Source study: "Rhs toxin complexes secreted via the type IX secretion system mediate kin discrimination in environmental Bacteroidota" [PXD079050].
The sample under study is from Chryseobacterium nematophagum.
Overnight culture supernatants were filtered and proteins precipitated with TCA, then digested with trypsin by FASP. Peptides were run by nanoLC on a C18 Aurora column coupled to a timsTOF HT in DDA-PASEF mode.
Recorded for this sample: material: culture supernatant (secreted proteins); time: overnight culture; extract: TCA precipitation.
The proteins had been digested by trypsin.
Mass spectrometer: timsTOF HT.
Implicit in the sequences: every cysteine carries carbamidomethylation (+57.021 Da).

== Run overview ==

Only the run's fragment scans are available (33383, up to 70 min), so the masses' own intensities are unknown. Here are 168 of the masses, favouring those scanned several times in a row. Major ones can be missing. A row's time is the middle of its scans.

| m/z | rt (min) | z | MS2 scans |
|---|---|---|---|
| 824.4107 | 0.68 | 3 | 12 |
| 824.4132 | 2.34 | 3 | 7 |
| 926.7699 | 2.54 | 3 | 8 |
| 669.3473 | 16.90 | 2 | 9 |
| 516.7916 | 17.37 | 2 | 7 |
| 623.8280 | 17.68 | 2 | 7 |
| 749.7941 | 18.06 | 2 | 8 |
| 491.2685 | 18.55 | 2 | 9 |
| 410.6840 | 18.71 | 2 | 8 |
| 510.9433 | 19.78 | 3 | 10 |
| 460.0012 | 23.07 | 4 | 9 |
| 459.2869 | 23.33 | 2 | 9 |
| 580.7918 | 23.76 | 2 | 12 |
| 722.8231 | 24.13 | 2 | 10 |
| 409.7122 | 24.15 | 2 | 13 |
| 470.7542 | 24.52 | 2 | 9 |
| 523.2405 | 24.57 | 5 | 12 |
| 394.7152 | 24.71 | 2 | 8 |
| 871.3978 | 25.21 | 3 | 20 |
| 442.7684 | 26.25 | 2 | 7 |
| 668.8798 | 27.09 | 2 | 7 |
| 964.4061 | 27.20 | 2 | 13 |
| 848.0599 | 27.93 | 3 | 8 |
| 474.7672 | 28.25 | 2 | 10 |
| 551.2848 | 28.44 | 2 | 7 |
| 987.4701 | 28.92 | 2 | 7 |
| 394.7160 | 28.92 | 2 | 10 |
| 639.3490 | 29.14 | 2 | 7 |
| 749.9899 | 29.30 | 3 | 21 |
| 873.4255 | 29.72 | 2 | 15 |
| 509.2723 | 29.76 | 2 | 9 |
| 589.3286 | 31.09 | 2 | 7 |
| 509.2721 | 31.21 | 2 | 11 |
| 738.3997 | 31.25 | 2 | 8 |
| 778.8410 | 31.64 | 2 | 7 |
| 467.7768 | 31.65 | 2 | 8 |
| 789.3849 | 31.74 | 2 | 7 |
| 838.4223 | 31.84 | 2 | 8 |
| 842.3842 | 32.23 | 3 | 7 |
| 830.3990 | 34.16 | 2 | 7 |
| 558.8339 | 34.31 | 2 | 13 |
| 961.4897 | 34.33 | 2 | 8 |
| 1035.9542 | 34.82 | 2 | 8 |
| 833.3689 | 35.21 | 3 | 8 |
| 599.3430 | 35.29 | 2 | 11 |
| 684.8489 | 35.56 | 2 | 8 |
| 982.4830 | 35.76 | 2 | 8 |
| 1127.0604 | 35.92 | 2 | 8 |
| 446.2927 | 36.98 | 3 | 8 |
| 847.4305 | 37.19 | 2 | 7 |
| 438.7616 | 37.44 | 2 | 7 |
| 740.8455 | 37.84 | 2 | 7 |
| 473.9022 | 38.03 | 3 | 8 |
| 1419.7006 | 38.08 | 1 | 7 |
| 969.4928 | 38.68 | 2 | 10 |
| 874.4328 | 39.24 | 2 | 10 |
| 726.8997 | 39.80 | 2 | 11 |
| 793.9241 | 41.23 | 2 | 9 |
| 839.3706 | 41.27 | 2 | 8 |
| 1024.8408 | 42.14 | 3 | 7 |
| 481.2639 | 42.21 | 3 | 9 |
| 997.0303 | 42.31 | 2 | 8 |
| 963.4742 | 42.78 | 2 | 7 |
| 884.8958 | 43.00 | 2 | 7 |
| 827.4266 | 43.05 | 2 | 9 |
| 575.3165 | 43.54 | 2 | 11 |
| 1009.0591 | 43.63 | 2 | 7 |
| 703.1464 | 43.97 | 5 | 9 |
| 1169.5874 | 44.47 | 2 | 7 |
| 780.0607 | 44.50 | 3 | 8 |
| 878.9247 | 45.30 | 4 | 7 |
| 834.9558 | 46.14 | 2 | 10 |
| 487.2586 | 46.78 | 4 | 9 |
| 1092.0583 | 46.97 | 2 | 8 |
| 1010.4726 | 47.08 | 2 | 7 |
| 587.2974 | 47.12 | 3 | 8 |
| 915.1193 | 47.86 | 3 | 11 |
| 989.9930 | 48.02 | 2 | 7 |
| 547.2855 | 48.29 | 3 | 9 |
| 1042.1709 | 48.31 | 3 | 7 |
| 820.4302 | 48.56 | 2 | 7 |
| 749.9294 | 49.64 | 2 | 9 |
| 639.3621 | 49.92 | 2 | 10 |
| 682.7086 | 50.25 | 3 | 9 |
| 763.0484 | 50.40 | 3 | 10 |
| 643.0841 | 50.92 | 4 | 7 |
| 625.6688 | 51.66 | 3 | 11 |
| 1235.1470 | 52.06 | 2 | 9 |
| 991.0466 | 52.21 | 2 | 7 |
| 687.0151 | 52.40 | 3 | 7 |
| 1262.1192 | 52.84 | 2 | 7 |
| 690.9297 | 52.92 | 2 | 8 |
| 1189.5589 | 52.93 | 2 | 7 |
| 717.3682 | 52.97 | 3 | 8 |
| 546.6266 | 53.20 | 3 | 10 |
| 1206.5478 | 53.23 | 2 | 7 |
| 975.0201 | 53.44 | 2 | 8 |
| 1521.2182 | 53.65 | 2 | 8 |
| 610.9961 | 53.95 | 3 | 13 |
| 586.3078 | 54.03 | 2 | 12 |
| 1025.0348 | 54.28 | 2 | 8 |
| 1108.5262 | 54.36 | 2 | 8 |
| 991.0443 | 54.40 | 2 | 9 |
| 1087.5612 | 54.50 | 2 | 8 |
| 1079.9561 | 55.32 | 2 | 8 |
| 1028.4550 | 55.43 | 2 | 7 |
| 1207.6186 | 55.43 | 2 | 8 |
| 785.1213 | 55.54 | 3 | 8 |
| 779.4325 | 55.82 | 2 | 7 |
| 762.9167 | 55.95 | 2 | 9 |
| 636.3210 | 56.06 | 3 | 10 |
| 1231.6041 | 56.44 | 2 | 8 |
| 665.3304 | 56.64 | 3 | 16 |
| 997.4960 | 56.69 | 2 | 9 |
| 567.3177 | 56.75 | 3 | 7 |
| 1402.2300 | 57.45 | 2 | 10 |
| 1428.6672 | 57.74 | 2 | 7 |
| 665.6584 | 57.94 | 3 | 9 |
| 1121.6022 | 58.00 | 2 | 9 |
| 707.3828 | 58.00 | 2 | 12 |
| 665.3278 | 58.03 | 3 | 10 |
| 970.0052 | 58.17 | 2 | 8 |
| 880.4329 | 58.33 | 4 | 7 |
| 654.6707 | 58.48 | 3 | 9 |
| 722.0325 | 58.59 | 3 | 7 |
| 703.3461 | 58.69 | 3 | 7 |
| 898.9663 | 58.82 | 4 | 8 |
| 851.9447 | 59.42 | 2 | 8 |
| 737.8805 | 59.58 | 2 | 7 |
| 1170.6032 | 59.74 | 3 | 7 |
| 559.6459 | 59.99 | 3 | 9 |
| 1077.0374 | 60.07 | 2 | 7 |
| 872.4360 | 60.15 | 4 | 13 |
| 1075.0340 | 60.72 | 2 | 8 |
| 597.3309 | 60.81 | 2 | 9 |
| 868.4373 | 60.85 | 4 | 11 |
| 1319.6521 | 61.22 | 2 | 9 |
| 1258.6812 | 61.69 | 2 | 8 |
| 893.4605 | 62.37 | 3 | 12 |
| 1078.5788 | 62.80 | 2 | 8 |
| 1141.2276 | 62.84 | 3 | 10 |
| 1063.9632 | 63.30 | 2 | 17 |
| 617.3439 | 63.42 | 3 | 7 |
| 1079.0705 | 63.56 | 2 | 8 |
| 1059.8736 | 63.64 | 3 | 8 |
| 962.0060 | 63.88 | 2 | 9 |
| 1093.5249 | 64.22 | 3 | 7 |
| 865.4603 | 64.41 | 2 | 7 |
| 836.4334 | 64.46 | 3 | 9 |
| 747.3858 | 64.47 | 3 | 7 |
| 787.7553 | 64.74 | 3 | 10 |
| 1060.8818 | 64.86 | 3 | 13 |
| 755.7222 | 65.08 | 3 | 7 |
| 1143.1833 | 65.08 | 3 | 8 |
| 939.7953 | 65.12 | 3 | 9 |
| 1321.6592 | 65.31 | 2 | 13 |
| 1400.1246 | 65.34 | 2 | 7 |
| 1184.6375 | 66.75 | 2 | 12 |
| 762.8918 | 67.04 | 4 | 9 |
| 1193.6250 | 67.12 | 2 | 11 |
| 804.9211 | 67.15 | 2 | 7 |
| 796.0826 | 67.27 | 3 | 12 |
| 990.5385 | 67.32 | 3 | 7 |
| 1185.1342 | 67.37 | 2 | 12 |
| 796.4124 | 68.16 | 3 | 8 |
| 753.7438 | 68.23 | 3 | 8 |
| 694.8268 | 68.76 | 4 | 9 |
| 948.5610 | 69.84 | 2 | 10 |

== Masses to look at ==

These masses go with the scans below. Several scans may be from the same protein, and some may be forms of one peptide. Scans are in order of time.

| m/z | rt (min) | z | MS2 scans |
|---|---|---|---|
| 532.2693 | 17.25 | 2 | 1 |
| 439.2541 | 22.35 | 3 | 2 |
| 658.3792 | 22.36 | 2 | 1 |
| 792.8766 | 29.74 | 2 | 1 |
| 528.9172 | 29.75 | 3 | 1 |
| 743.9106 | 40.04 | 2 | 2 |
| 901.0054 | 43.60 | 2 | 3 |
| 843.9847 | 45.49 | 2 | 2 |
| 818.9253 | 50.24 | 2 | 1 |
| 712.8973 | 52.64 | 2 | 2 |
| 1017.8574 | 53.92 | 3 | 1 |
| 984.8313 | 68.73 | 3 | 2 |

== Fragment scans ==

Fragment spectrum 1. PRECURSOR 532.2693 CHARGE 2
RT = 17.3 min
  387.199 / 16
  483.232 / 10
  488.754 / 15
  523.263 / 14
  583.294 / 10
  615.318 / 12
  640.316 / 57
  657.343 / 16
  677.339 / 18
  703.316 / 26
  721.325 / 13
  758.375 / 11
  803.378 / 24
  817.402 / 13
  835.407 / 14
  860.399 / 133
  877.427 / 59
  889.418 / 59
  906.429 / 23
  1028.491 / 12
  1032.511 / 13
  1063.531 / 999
Rank 1: SVGYGGRPDR
Conf.: very high
Source protein: Glycosylasparaginase (D1632_13275, A0A3M7LC66)
Fragment annotation: 1063.531 -> p+, 860.399 -> y8-NH3+, 889.418 -> b9+, 877.427 -> y8+, 640.316 -> y6-NH3+, 803.378 -> y7-NH3+, 677.339 -> b7+, 657.343 -> y6+, 387.199 -> y3+, 488.754 -> y9++, 523.263 -> p-H2O++, 583.294 -> y5-NH3+

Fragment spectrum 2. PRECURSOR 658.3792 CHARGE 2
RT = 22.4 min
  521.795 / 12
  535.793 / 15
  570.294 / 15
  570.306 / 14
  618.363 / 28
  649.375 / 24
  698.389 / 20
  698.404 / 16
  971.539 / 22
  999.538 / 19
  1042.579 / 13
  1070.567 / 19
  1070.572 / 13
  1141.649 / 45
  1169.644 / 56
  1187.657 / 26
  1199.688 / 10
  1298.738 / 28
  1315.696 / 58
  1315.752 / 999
Rank 1: GNRLEKPGFAVK
Conf.: high
Source protein: Glycosylasparaginase (D1632_13275, A0A3M7LC66)
Fragment annotation: 1315.752 -> p+, 1169.644 -> b11+, 1141.649 -> a11+, 618.363 -> y6+, 649.375 -> p-H2O++, 971.539 -> a9+, 698.389 -> b6+, 999.538 -> b9+, 535.793 -> b10++, 570.294 -> b5+, 1042.579 -> a10+, 1070.572 -> b10+

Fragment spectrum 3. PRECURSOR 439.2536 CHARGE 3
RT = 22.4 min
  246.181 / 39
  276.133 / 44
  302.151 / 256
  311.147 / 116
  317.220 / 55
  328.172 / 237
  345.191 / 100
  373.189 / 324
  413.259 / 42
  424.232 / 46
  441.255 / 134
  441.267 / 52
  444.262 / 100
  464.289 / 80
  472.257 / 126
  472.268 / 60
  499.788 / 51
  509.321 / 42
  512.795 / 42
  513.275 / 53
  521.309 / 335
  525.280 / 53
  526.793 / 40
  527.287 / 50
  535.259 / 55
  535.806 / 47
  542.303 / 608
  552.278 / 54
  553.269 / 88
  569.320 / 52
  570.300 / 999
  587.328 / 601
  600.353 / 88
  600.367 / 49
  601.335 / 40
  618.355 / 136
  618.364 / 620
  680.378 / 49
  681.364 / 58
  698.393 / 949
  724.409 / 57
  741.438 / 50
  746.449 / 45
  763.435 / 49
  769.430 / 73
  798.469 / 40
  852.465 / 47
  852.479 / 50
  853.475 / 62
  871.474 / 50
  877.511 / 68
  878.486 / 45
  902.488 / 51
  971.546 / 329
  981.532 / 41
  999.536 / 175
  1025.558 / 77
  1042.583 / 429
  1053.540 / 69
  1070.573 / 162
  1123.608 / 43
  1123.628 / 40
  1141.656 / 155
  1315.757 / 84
The same neutral mass as scan 2, in a different charge state and at about the same time. Recurring here: that scan's b5+, b6+, b9+, b10+ and y6+.
Rank 1: GNRLEKPGFAVK
Conf.: very high
Source protein: Glycosylasparaginase (D1632_13275, A0A3M7LC66)
Fragment annotation: 570.300 -> b5+, 698.393 -> b6+, 618.364 -> y6+, 542.303 -> a5+, 1042.583 -> a10+, 521.309 -> y5+, 971.546 -> y9-NH3+, 373.189 -> int(PGFA), 302.151 -> int(PGF), 328.172 -> b3+, 999.536 -> b9+, 1070.573 -> b10+, 441.255 -> b4+, 472.257 -> int(PGFAV), 311.147 -> b3-NH3+, 553.269 -> b5-NH3+, 464.289 -> y4+, 1053.540 -> b10-NH3+, 681.364 -> b6-NH3+, 317.220 -> y3+, 552.278 -> b5-H2O+, 513.275 -> int(NRLE), 680.378 -> b6-H2O+, 852.465 -> b8+, 424.232 -> b4-NH3+, 746.449 -> y7+, 276.133 -> int(GFA), 413.259 -> a4+, 981.532 -> b9-H2O+, 601.335 -> y6-NH3+, 526.793 -> b10-H2O++, 246.181 -> y2+

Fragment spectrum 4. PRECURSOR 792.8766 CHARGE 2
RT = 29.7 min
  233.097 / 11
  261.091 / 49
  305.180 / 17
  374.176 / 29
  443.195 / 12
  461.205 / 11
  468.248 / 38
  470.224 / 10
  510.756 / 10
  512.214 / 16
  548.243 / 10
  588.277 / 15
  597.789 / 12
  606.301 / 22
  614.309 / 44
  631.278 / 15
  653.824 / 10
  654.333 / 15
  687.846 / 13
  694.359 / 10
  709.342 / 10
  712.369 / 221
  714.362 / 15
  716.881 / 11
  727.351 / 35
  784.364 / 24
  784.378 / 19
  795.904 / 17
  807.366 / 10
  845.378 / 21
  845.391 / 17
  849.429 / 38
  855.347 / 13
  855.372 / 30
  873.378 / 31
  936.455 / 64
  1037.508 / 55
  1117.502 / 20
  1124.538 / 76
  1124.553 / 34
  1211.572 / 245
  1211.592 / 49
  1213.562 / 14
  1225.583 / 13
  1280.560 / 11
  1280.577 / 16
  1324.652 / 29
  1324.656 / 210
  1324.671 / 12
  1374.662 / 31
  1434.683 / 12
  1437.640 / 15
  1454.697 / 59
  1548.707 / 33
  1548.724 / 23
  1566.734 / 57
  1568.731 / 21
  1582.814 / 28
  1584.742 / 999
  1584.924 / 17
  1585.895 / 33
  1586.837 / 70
Rank 1: MEISSTSHPFYTGK
Conf.: very high
Source protein: Large ribosomal subunit protein bL31B (rpmE2, A0A3M7L6I4)
Fragment annotation: 1584.742 -> p+, 1211.572 -> y11+, 712.369 -> y6+, 1124.538 -> y10+, 936.455 -> y8+, 1037.508 -> y9+, 261.091 -> b2+, 468.248 -> y4+, 849.429 -> y7+, 727.351 -> y13++, 873.378 -> b8+, 855.372 -> b8-H2O+, 374.176 -> b3+, 1324.652 -> y12+, 784.364 -> p-NH3++, 845.378 -> a8+, 1117.502 -> b10+, 305.180 -> y3+, 631.278 -> b6-H2O+, 443.195 -> b4-H2O+, 233.097 -> a2+, 1280.560 -> b11+, 461.205 -> b4+, 548.243 -> b5+, 653.824 -> y12-H2O++, 694.359 -> y6-H2O+

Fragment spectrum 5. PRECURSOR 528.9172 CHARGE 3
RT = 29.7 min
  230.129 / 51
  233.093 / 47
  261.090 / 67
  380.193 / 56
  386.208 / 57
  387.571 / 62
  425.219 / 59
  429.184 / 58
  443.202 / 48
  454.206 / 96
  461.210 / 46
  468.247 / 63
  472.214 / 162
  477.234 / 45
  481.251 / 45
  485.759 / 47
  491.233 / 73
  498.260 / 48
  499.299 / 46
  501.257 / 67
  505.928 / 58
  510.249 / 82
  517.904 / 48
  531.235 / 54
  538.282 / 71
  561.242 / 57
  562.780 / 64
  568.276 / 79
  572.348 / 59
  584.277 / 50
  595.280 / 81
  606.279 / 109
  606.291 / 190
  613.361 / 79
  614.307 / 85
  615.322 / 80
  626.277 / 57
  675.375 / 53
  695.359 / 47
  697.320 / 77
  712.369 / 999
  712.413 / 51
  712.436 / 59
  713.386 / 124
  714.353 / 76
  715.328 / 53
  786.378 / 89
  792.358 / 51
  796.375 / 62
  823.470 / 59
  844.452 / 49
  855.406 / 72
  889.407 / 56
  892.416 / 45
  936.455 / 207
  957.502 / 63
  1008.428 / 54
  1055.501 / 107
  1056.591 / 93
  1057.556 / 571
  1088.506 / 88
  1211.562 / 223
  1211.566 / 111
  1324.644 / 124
The same neutral mass as scan 4, in a different charge state and at about the same time. Shared peaks include scan 4's b2+, b4+, y4+, y6+, y8+, y11+ and y12+.
Rank 1: MEISSTSHPFYTGK
Conf.: very high
Source protein: Large ribosomal subunit protein bL31B (rpmE2, A0A3M7L6I4)
Fragment annotation: 712.369 -> y6+, 936.455 -> y8+, 606.291 -> y11++, 1324.644 -> y12+, 1211.566 -> y11+, 510.249 -> y9-H2O++, 615.322 -> y5+, 261.090 -> b2+, 562.780 -> y10++, 468.247 -> y4+, 425.219 -> y7++, 443.202 -> b4-H2O+, 233.093 -> a2+, 461.210 -> b4+

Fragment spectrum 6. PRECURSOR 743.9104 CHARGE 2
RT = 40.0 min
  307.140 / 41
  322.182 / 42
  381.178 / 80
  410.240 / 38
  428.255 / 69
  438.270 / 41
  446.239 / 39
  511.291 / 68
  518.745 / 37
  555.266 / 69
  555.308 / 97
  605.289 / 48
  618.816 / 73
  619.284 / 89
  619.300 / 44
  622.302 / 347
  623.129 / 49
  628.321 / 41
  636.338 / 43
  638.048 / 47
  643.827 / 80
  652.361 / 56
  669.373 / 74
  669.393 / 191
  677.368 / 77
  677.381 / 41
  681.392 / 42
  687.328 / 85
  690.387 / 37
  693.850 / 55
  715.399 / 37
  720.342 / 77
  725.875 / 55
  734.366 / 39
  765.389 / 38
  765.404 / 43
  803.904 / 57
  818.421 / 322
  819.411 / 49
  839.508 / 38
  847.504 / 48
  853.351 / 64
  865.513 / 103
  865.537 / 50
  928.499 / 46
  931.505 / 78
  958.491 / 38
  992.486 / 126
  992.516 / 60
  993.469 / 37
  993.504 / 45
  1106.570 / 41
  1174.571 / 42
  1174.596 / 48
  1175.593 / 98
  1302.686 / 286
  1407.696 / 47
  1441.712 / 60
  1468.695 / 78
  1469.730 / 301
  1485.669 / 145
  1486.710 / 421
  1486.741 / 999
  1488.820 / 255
Rank 1: ALKDQLPVPFACK
Conf.: very high
Source protein: Phenylacetate-CoA oxygenase (D1632_04555, A0A3M7LFX2)
Fragment annotation: 622.302 -> y5+, 818.421 -> y7+, 1302.686 -> y11+, 669.393 -> b6+, 865.513 -> b8+, 931.505 -> y8+, 428.255 -> b4+, 652.361 -> b6-NH3+, 847.504 -> b8-H2O+, 1174.596 -> y10+, 307.140 -> y2+, 438.270 -> int(QLPV), 410.240 -> b4-H2O+

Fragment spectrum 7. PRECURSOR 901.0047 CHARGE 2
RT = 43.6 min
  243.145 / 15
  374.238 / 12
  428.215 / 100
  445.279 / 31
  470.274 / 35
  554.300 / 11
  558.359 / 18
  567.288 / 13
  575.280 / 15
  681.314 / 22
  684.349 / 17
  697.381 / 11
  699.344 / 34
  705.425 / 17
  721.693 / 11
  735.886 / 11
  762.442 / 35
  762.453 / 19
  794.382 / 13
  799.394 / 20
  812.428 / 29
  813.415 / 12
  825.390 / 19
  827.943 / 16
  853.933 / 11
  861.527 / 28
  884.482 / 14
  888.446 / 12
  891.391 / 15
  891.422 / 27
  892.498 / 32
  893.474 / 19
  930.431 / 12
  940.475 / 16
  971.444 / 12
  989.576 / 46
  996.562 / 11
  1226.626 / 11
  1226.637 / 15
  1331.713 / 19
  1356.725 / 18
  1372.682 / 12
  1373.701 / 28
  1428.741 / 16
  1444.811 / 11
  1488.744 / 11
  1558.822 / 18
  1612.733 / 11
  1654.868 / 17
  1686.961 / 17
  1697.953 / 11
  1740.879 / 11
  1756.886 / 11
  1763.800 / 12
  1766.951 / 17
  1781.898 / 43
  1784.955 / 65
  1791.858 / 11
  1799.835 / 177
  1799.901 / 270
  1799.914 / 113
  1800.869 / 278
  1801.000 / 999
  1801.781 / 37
Rank 1: NKNLNDIQVGFIALNK
Conf.: high
Source protein: Glycosylasparaginase (D1632_13275, A0A3M7LC66)
Fragment annotation: 1801.000 -> p+, 989.576 -> y9+, 470.274 -> b4+, 699.344 -> b6+, 892.498 -> p-NH3++, 445.279 -> y4+, 812.428 -> b7+, 861.527 -> y8+, 762.453 -> y7+, 1331.713 -> y12+, 1356.725 -> b12+, 558.359 -> y5+, 1654.868 -> b15+, 705.425 -> y6+, 1686.961 -> y15+, 827.943 -> b15++, 940.475 -> b8+, 243.145 -> b2+, 567.288 -> b5-NH3+, 374.238 -> y3+, 1226.626 -> b11-NH3+, 1444.811 -> y13+

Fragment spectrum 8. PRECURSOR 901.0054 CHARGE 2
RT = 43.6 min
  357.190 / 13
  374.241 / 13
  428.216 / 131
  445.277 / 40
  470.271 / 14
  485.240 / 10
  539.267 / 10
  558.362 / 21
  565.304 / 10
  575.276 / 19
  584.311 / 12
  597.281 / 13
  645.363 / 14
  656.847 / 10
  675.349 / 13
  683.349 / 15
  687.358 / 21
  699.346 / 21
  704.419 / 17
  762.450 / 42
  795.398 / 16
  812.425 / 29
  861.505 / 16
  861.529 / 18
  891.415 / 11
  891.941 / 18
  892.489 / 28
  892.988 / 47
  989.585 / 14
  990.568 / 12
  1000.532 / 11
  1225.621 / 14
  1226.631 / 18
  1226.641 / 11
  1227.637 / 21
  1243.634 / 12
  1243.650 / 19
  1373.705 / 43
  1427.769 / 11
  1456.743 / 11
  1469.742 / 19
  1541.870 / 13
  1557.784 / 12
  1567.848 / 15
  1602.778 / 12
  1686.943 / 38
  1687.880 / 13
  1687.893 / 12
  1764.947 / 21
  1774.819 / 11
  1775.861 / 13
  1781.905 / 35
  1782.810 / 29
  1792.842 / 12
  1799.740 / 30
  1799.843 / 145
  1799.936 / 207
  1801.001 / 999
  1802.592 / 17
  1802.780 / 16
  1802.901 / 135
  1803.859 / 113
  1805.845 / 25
The same precursor as scan 7 and at about the same time. The peaks in common include scan 7's b7+, y3+, y4+, y5+, y7+, y8+, y9+ and y15+.
Rank 1: NKNLNDIQVGFIALNK
Conf.: high
Source protein: Glycosylasparaginase (D1632_13275, A0A3M7LC66)
Fragment annotation: 1801.001 -> p+, 892.988 -> p-NH3++ isotope, 762.450 -> y7+, 445.277 -> y4+, 1686.943 -> y15+, 812.425 -> b7+, 892.489 -> p-NH3++, 558.362 -> y5+, 1227.637 -> b11-NH3+ isotope, 699.346 -> b6+, 1243.650 -> b11+, 1226.631 -> b11-NH3+, 861.529 -> y8+, 795.398 -> b7-NH3+, 470.271 -> b4+, 989.585 -> y9+, 1225.621 -> b11-H2O+, 374.241 -> y3+, 357.190 -> b3+, 584.311 -> b5+, 1427.769 -> b13+

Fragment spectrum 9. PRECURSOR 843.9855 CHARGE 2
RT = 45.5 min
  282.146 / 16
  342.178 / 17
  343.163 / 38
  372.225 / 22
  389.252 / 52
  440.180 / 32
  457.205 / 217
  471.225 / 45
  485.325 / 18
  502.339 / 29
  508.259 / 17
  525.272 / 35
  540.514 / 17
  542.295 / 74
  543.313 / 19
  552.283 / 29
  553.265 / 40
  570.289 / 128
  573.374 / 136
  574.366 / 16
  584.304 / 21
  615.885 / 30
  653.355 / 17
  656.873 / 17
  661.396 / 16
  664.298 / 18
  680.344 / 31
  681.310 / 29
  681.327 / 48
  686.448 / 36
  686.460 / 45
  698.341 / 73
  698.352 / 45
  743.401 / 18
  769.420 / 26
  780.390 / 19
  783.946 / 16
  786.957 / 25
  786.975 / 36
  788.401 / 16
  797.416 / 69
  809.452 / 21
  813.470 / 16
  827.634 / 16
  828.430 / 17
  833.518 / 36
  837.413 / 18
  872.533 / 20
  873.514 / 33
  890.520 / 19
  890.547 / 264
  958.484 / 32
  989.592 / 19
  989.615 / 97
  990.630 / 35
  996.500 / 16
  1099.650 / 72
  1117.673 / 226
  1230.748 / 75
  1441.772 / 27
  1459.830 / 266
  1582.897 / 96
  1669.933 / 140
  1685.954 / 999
Rank 1: NLNDIQVGFIALNKK
Conf.: very high
Source protein: Glycosylasparaginase (D1632_13275, A0A3M7LC66)
Fragment annotation: 1459.830 -> y13+, 890.547 -> y8+, 1117.673 -> y10+, 457.205 -> b4+, 573.374 -> y5+, 570.289 -> b5+, 989.615 -> y9+, 1230.748 -> y11+, 542.295 -> a5+, 797.416 -> b7+, 389.252 -> y3+, 681.327 -> b6-NH3+, 698.352 -> b6+, 686.460 -> y6+, 553.265 -> b5-NH3+, 343.163 -> int(LND), 833.518 -> y7+, 873.514 -> y8-NH3+, 440.180 -> b4-NH3+, 680.344 -> b6-H2O+, 615.885 -> y11++, 502.339 -> y4+, 552.283 -> b5-H2O+, 769.420 -> a7+, 786.957 -> y14++, 372.225 -> y3-NH3+, 780.390 -> b7-NH3+, 837.413 -> b8-NH3+, 342.178 -> b3+

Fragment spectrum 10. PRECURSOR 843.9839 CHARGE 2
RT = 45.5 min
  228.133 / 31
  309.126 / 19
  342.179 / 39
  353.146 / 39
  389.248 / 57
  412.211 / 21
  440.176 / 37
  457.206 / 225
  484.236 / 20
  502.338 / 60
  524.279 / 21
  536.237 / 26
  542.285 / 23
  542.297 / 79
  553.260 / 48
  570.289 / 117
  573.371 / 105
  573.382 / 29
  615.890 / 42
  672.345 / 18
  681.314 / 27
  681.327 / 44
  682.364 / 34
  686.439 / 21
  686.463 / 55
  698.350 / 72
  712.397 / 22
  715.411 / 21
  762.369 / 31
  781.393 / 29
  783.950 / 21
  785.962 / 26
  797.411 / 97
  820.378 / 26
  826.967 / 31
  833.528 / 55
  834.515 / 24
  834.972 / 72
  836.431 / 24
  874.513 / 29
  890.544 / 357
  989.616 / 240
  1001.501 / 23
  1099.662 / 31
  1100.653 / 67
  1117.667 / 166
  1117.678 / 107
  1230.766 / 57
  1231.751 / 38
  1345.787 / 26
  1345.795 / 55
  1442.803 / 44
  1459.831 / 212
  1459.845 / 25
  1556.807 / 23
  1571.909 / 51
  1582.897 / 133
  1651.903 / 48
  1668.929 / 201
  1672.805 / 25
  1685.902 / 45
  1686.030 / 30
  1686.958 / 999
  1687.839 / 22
The same precursor as scan 9 and at about the same time. Recurring here: scan 9's y6+, y7+, y8+, y9+, y10+, y11+, y11++ and y13+.
Rank 1: NLNDIQVGFIALNKK
Conf.: very high
Source protein: Glycosylasparaginase (D1632_13275, A0A3M7LC66)
Fragment annotation: 1686.958 -> p+, 890.544 -> y8+, 989.616 -> y9+, 457.206 -> b4+, 1459.831 -> y13+, 570.289 -> b5+, 1117.678 -> y10+, 573.371 -> y5+, 797.411 -> b7+, 542.297 -> a5+, 698.350 -> b6+, 834.972 -> p-H2O++, 1100.653 -> y10-NH3+, 502.338 -> y4+, 389.248 -> y3+, 1230.766 -> y11+, 833.528 -> y7+, 686.463 -> y6+, 553.260 -> b5-NH3+, 1442.803 -> y13-NH3+, 615.890 -> y11++, 342.179 -> b3+, 440.176 -> b4-NH3+, 228.133 -> b2+, 681.314 -> b6-NH3+, 1345.787 -> y12+, 836.431 -> b8-H2O+, 1001.501 -> b9+

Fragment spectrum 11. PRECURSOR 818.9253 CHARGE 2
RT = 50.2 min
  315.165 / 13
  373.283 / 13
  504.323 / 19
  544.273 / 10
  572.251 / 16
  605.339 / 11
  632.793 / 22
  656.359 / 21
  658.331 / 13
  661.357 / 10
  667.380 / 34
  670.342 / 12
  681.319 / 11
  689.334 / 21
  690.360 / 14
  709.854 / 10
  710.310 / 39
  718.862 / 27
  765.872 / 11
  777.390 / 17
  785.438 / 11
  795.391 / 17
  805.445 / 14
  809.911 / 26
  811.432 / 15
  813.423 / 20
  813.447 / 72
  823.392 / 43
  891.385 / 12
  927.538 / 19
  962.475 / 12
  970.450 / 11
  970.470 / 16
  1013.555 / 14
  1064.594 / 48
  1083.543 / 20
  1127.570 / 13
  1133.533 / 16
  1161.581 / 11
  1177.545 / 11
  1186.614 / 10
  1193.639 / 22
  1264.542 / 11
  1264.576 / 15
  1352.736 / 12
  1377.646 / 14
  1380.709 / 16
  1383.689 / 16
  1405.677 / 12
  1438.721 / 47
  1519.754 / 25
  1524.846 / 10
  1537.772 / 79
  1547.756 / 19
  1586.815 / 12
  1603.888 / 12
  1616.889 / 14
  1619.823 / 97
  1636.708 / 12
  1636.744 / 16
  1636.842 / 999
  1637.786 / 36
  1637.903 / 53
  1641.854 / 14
Rank 1: VTNEEHIFYMLLK
Conf.: very high
Source protein: TerB family tellurite resistance protein (D1632_13860, A0A3M7L9H7)
Fragment annotation: 1636.842 -> p+, 1537.772 -> y12+, 1064.594 -> y8+, 823.392 -> b7+, 710.310 -> b6+, 667.380 -> y5+, 718.862 -> y11++, 809.911 -> p-H2O++, 1519.754 -> y12-H2O+, 632.793 -> b10++, 1193.639 -> y9+, 689.334 -> b11++, 504.323 -> y4+, 927.538 -> y7+, 1133.533 -> b9+, 970.470 -> b8+, 1264.576 -> b10+, 1377.646 -> b11+, 315.165 -> b3+, 373.283 -> y3+, 709.854 -> y11-H2O++

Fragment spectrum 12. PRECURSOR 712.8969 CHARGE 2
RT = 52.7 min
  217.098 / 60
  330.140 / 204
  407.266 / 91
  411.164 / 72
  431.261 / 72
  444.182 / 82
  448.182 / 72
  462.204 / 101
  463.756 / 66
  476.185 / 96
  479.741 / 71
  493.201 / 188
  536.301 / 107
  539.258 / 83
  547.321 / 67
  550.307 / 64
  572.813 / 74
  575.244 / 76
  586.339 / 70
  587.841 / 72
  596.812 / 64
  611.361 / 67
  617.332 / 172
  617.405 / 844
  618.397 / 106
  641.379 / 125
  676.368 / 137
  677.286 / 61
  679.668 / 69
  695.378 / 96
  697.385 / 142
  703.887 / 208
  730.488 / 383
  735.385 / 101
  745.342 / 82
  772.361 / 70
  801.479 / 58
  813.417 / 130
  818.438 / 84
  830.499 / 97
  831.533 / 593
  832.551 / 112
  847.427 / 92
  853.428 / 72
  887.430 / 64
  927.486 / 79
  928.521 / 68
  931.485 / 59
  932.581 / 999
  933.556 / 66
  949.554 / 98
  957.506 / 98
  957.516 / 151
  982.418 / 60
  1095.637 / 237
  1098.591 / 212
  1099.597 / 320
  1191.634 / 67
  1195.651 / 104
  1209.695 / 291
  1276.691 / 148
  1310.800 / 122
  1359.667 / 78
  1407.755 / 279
Rank 1: NTNYTTLPLLFK
Conf.: very high
Source protein: Thiol-activated cytolysin (D1632_04095, A0A3M7LHV7)
Fragment annotation: 932.581 -> y8+, 617.405 -> y5+, 831.533 -> y7+, 730.488 -> y6+, 1209.695 -> y10+, 1095.637 -> y9+, 703.887 -> p-H2O++, 330.140 -> b3+, 493.201 -> b4+, 476.185 -> b4-NH3+, 407.266 -> y3+, 887.430 -> b8-H2O+, 677.286 -> b6-H2O+

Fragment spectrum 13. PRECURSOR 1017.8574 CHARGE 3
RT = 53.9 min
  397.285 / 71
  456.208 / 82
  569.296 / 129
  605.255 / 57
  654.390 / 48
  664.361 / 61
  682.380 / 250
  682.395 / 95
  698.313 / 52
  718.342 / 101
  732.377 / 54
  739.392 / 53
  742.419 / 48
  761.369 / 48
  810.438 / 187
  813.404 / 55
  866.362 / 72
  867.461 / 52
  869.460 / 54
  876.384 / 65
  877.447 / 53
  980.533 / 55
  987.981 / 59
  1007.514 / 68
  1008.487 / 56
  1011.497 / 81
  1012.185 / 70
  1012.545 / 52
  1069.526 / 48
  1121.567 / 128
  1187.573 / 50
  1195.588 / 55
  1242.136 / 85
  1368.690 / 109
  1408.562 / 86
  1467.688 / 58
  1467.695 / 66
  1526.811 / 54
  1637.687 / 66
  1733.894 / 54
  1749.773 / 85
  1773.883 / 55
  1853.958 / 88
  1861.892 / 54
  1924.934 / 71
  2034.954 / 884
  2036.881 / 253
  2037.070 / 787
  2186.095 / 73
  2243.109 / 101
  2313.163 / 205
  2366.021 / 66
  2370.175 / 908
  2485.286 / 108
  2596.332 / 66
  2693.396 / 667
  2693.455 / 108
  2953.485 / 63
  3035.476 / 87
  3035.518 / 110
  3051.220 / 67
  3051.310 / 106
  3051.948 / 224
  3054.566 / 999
Rank 1: VGDSPIIGAGLFVDNEVGAATATGHGEEVIR
Conf.: high
Source protein: Glycosylasparaginase (D1632_13275, A0A3M7LC66)
Fragment annotation: 2370.175 -> y24+, 2693.396 -> y27+, 682.380 -> b7+, 2313.163 -> y23+, 810.438 -> b9+, 569.296 -> b6+, 1121.567 -> y22++, 1368.690 -> y14+, 1242.136 -> y25++, 456.208 -> b5+, 1924.934 -> y19+, 1012.185 -> p-NH3+++, 2596.332 -> y26+, 664.361 -> b7-H2O+, 980.533 -> b11+, 1195.588 -> b26-NH3++, 739.392 -> b8+, 867.461 -> b10+

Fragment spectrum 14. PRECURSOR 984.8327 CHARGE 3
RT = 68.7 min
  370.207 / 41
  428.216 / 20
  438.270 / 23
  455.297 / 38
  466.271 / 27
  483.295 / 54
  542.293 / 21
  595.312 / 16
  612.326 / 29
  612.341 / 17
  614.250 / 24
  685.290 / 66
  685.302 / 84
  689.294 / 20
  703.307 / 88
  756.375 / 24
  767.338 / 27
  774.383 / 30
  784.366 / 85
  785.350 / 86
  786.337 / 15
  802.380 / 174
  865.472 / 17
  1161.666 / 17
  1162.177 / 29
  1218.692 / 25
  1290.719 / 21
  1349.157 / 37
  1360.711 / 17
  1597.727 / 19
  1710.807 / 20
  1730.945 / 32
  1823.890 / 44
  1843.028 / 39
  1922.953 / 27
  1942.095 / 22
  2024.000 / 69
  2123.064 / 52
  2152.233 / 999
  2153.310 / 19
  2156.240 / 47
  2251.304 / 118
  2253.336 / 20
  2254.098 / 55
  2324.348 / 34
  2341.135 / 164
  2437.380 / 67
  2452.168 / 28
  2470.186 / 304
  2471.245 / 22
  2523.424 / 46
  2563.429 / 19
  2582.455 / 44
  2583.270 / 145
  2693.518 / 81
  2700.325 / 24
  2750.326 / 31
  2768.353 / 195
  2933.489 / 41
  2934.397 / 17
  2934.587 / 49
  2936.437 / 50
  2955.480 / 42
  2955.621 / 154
Rank 1: AIANIESMVTVIIDDDEYSFHLNSKK
Conf.: high
Source protein: Phenylacetate-CoA oxygenase (D1632_04555, A0A3M7LFX2)
Fragment annotation: 2470.186 -> y21+, 2768.353 -> y24+, 2341.135 -> y20+, 2583.270 -> y22+, 2024.000 -> y17+, 2254.098 -> y19+, 483.295 -> b5+, 2123.064 -> y18+, 1823.890 -> y15+, 370.207 -> b4+, 455.297 -> a5+, 1349.157 -> y23++, 2750.326 -> y24-H2O+, 2452.168 -> y21-H2O+, 466.271 -> b5-NH3+, 1922.953 -> y16+, 428.216 -> int(ANIE), 1710.807 -> y14+, 1597.727 -> y13+, 612.341 -> b6+, 595.312 -> b6-NH3+
Another precursor seems to contribute: EMLGSNAVPIVLPIGAEEDFKGVVDLIK, charge 3, m/z 985.21; its peaks: 703.307 -> b7+, 802.380 -> b8+, 1843.028 -> y17+, 1942.095 -> y18+, 2152.233 -> y20+, 2251.304 -> y21+, 2523.424 -> y24+, 2693.518 -> y26+

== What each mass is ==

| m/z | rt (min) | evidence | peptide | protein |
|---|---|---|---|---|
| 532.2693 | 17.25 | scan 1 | SVGYGGRPDR | Glycosylasparaginase (A0A3M7LC66) |
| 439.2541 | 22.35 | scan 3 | GNRLEKPGFAVK | Glycosylasparaginase (A0A3M7LC66) |
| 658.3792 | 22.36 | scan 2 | GNRLEKPGFAVK | Glycosylasparaginase (A0A3M7LC66) |
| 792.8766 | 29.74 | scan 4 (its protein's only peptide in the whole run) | MEISSTSHPFYTGK | rpmE2 (rests on one peptide) |
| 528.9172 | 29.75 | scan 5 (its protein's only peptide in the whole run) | MEISSTSHPFYTGK | rpmE2 (rests on one peptide) |
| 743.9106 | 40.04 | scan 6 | ALKDQLPVPFACK | Phenylacetate-CoA oxygenase (A0A3M7LFX2) |
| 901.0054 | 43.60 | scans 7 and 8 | NKNLNDIQVGFIALNK | Glycosylasparaginase (A0A3M7LC66) |
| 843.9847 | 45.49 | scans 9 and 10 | NLNDIQVGFIALNKK | Glycosylasparaginase (A0A3M7LC66) |
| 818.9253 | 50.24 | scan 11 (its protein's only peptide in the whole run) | VTNEEHIFYMLLK | TerB family tellurite resistance protein (A0A3M7L9H7) (rests on one peptide) |
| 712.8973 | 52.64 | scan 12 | NTNYTTLPLLFK | Thiol-activated cytolysin (A0A3M7LHV7) |
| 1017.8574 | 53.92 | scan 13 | VGDSPIIGAGLFVDNEVGAATATGHGEEVIR | Glycosylasparaginase (A0A3M7LC66) |
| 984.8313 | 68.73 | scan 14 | AIANIESMVTVIIDDDEYSFHLNSKK | Phenylacetate-CoA oxygenase (A0A3M7LFX2) |

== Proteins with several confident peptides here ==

- Scans 1, 2, 3, 7, 8, 9, 10 and 13: 5 peptides of Glycosylasparaginase (D1632_13275, A0A3M7LC66). These scans cover residues 86-95, 217-247, 283-299 and 320-331 of its 331 residues.
- Scans 6 and 14: 2 peptides of Phenylacetate-CoA oxygenase (D1632_04555, A0A3M7LFX2). These scans cover residues 265-290 and 297-309 of its 361 residues.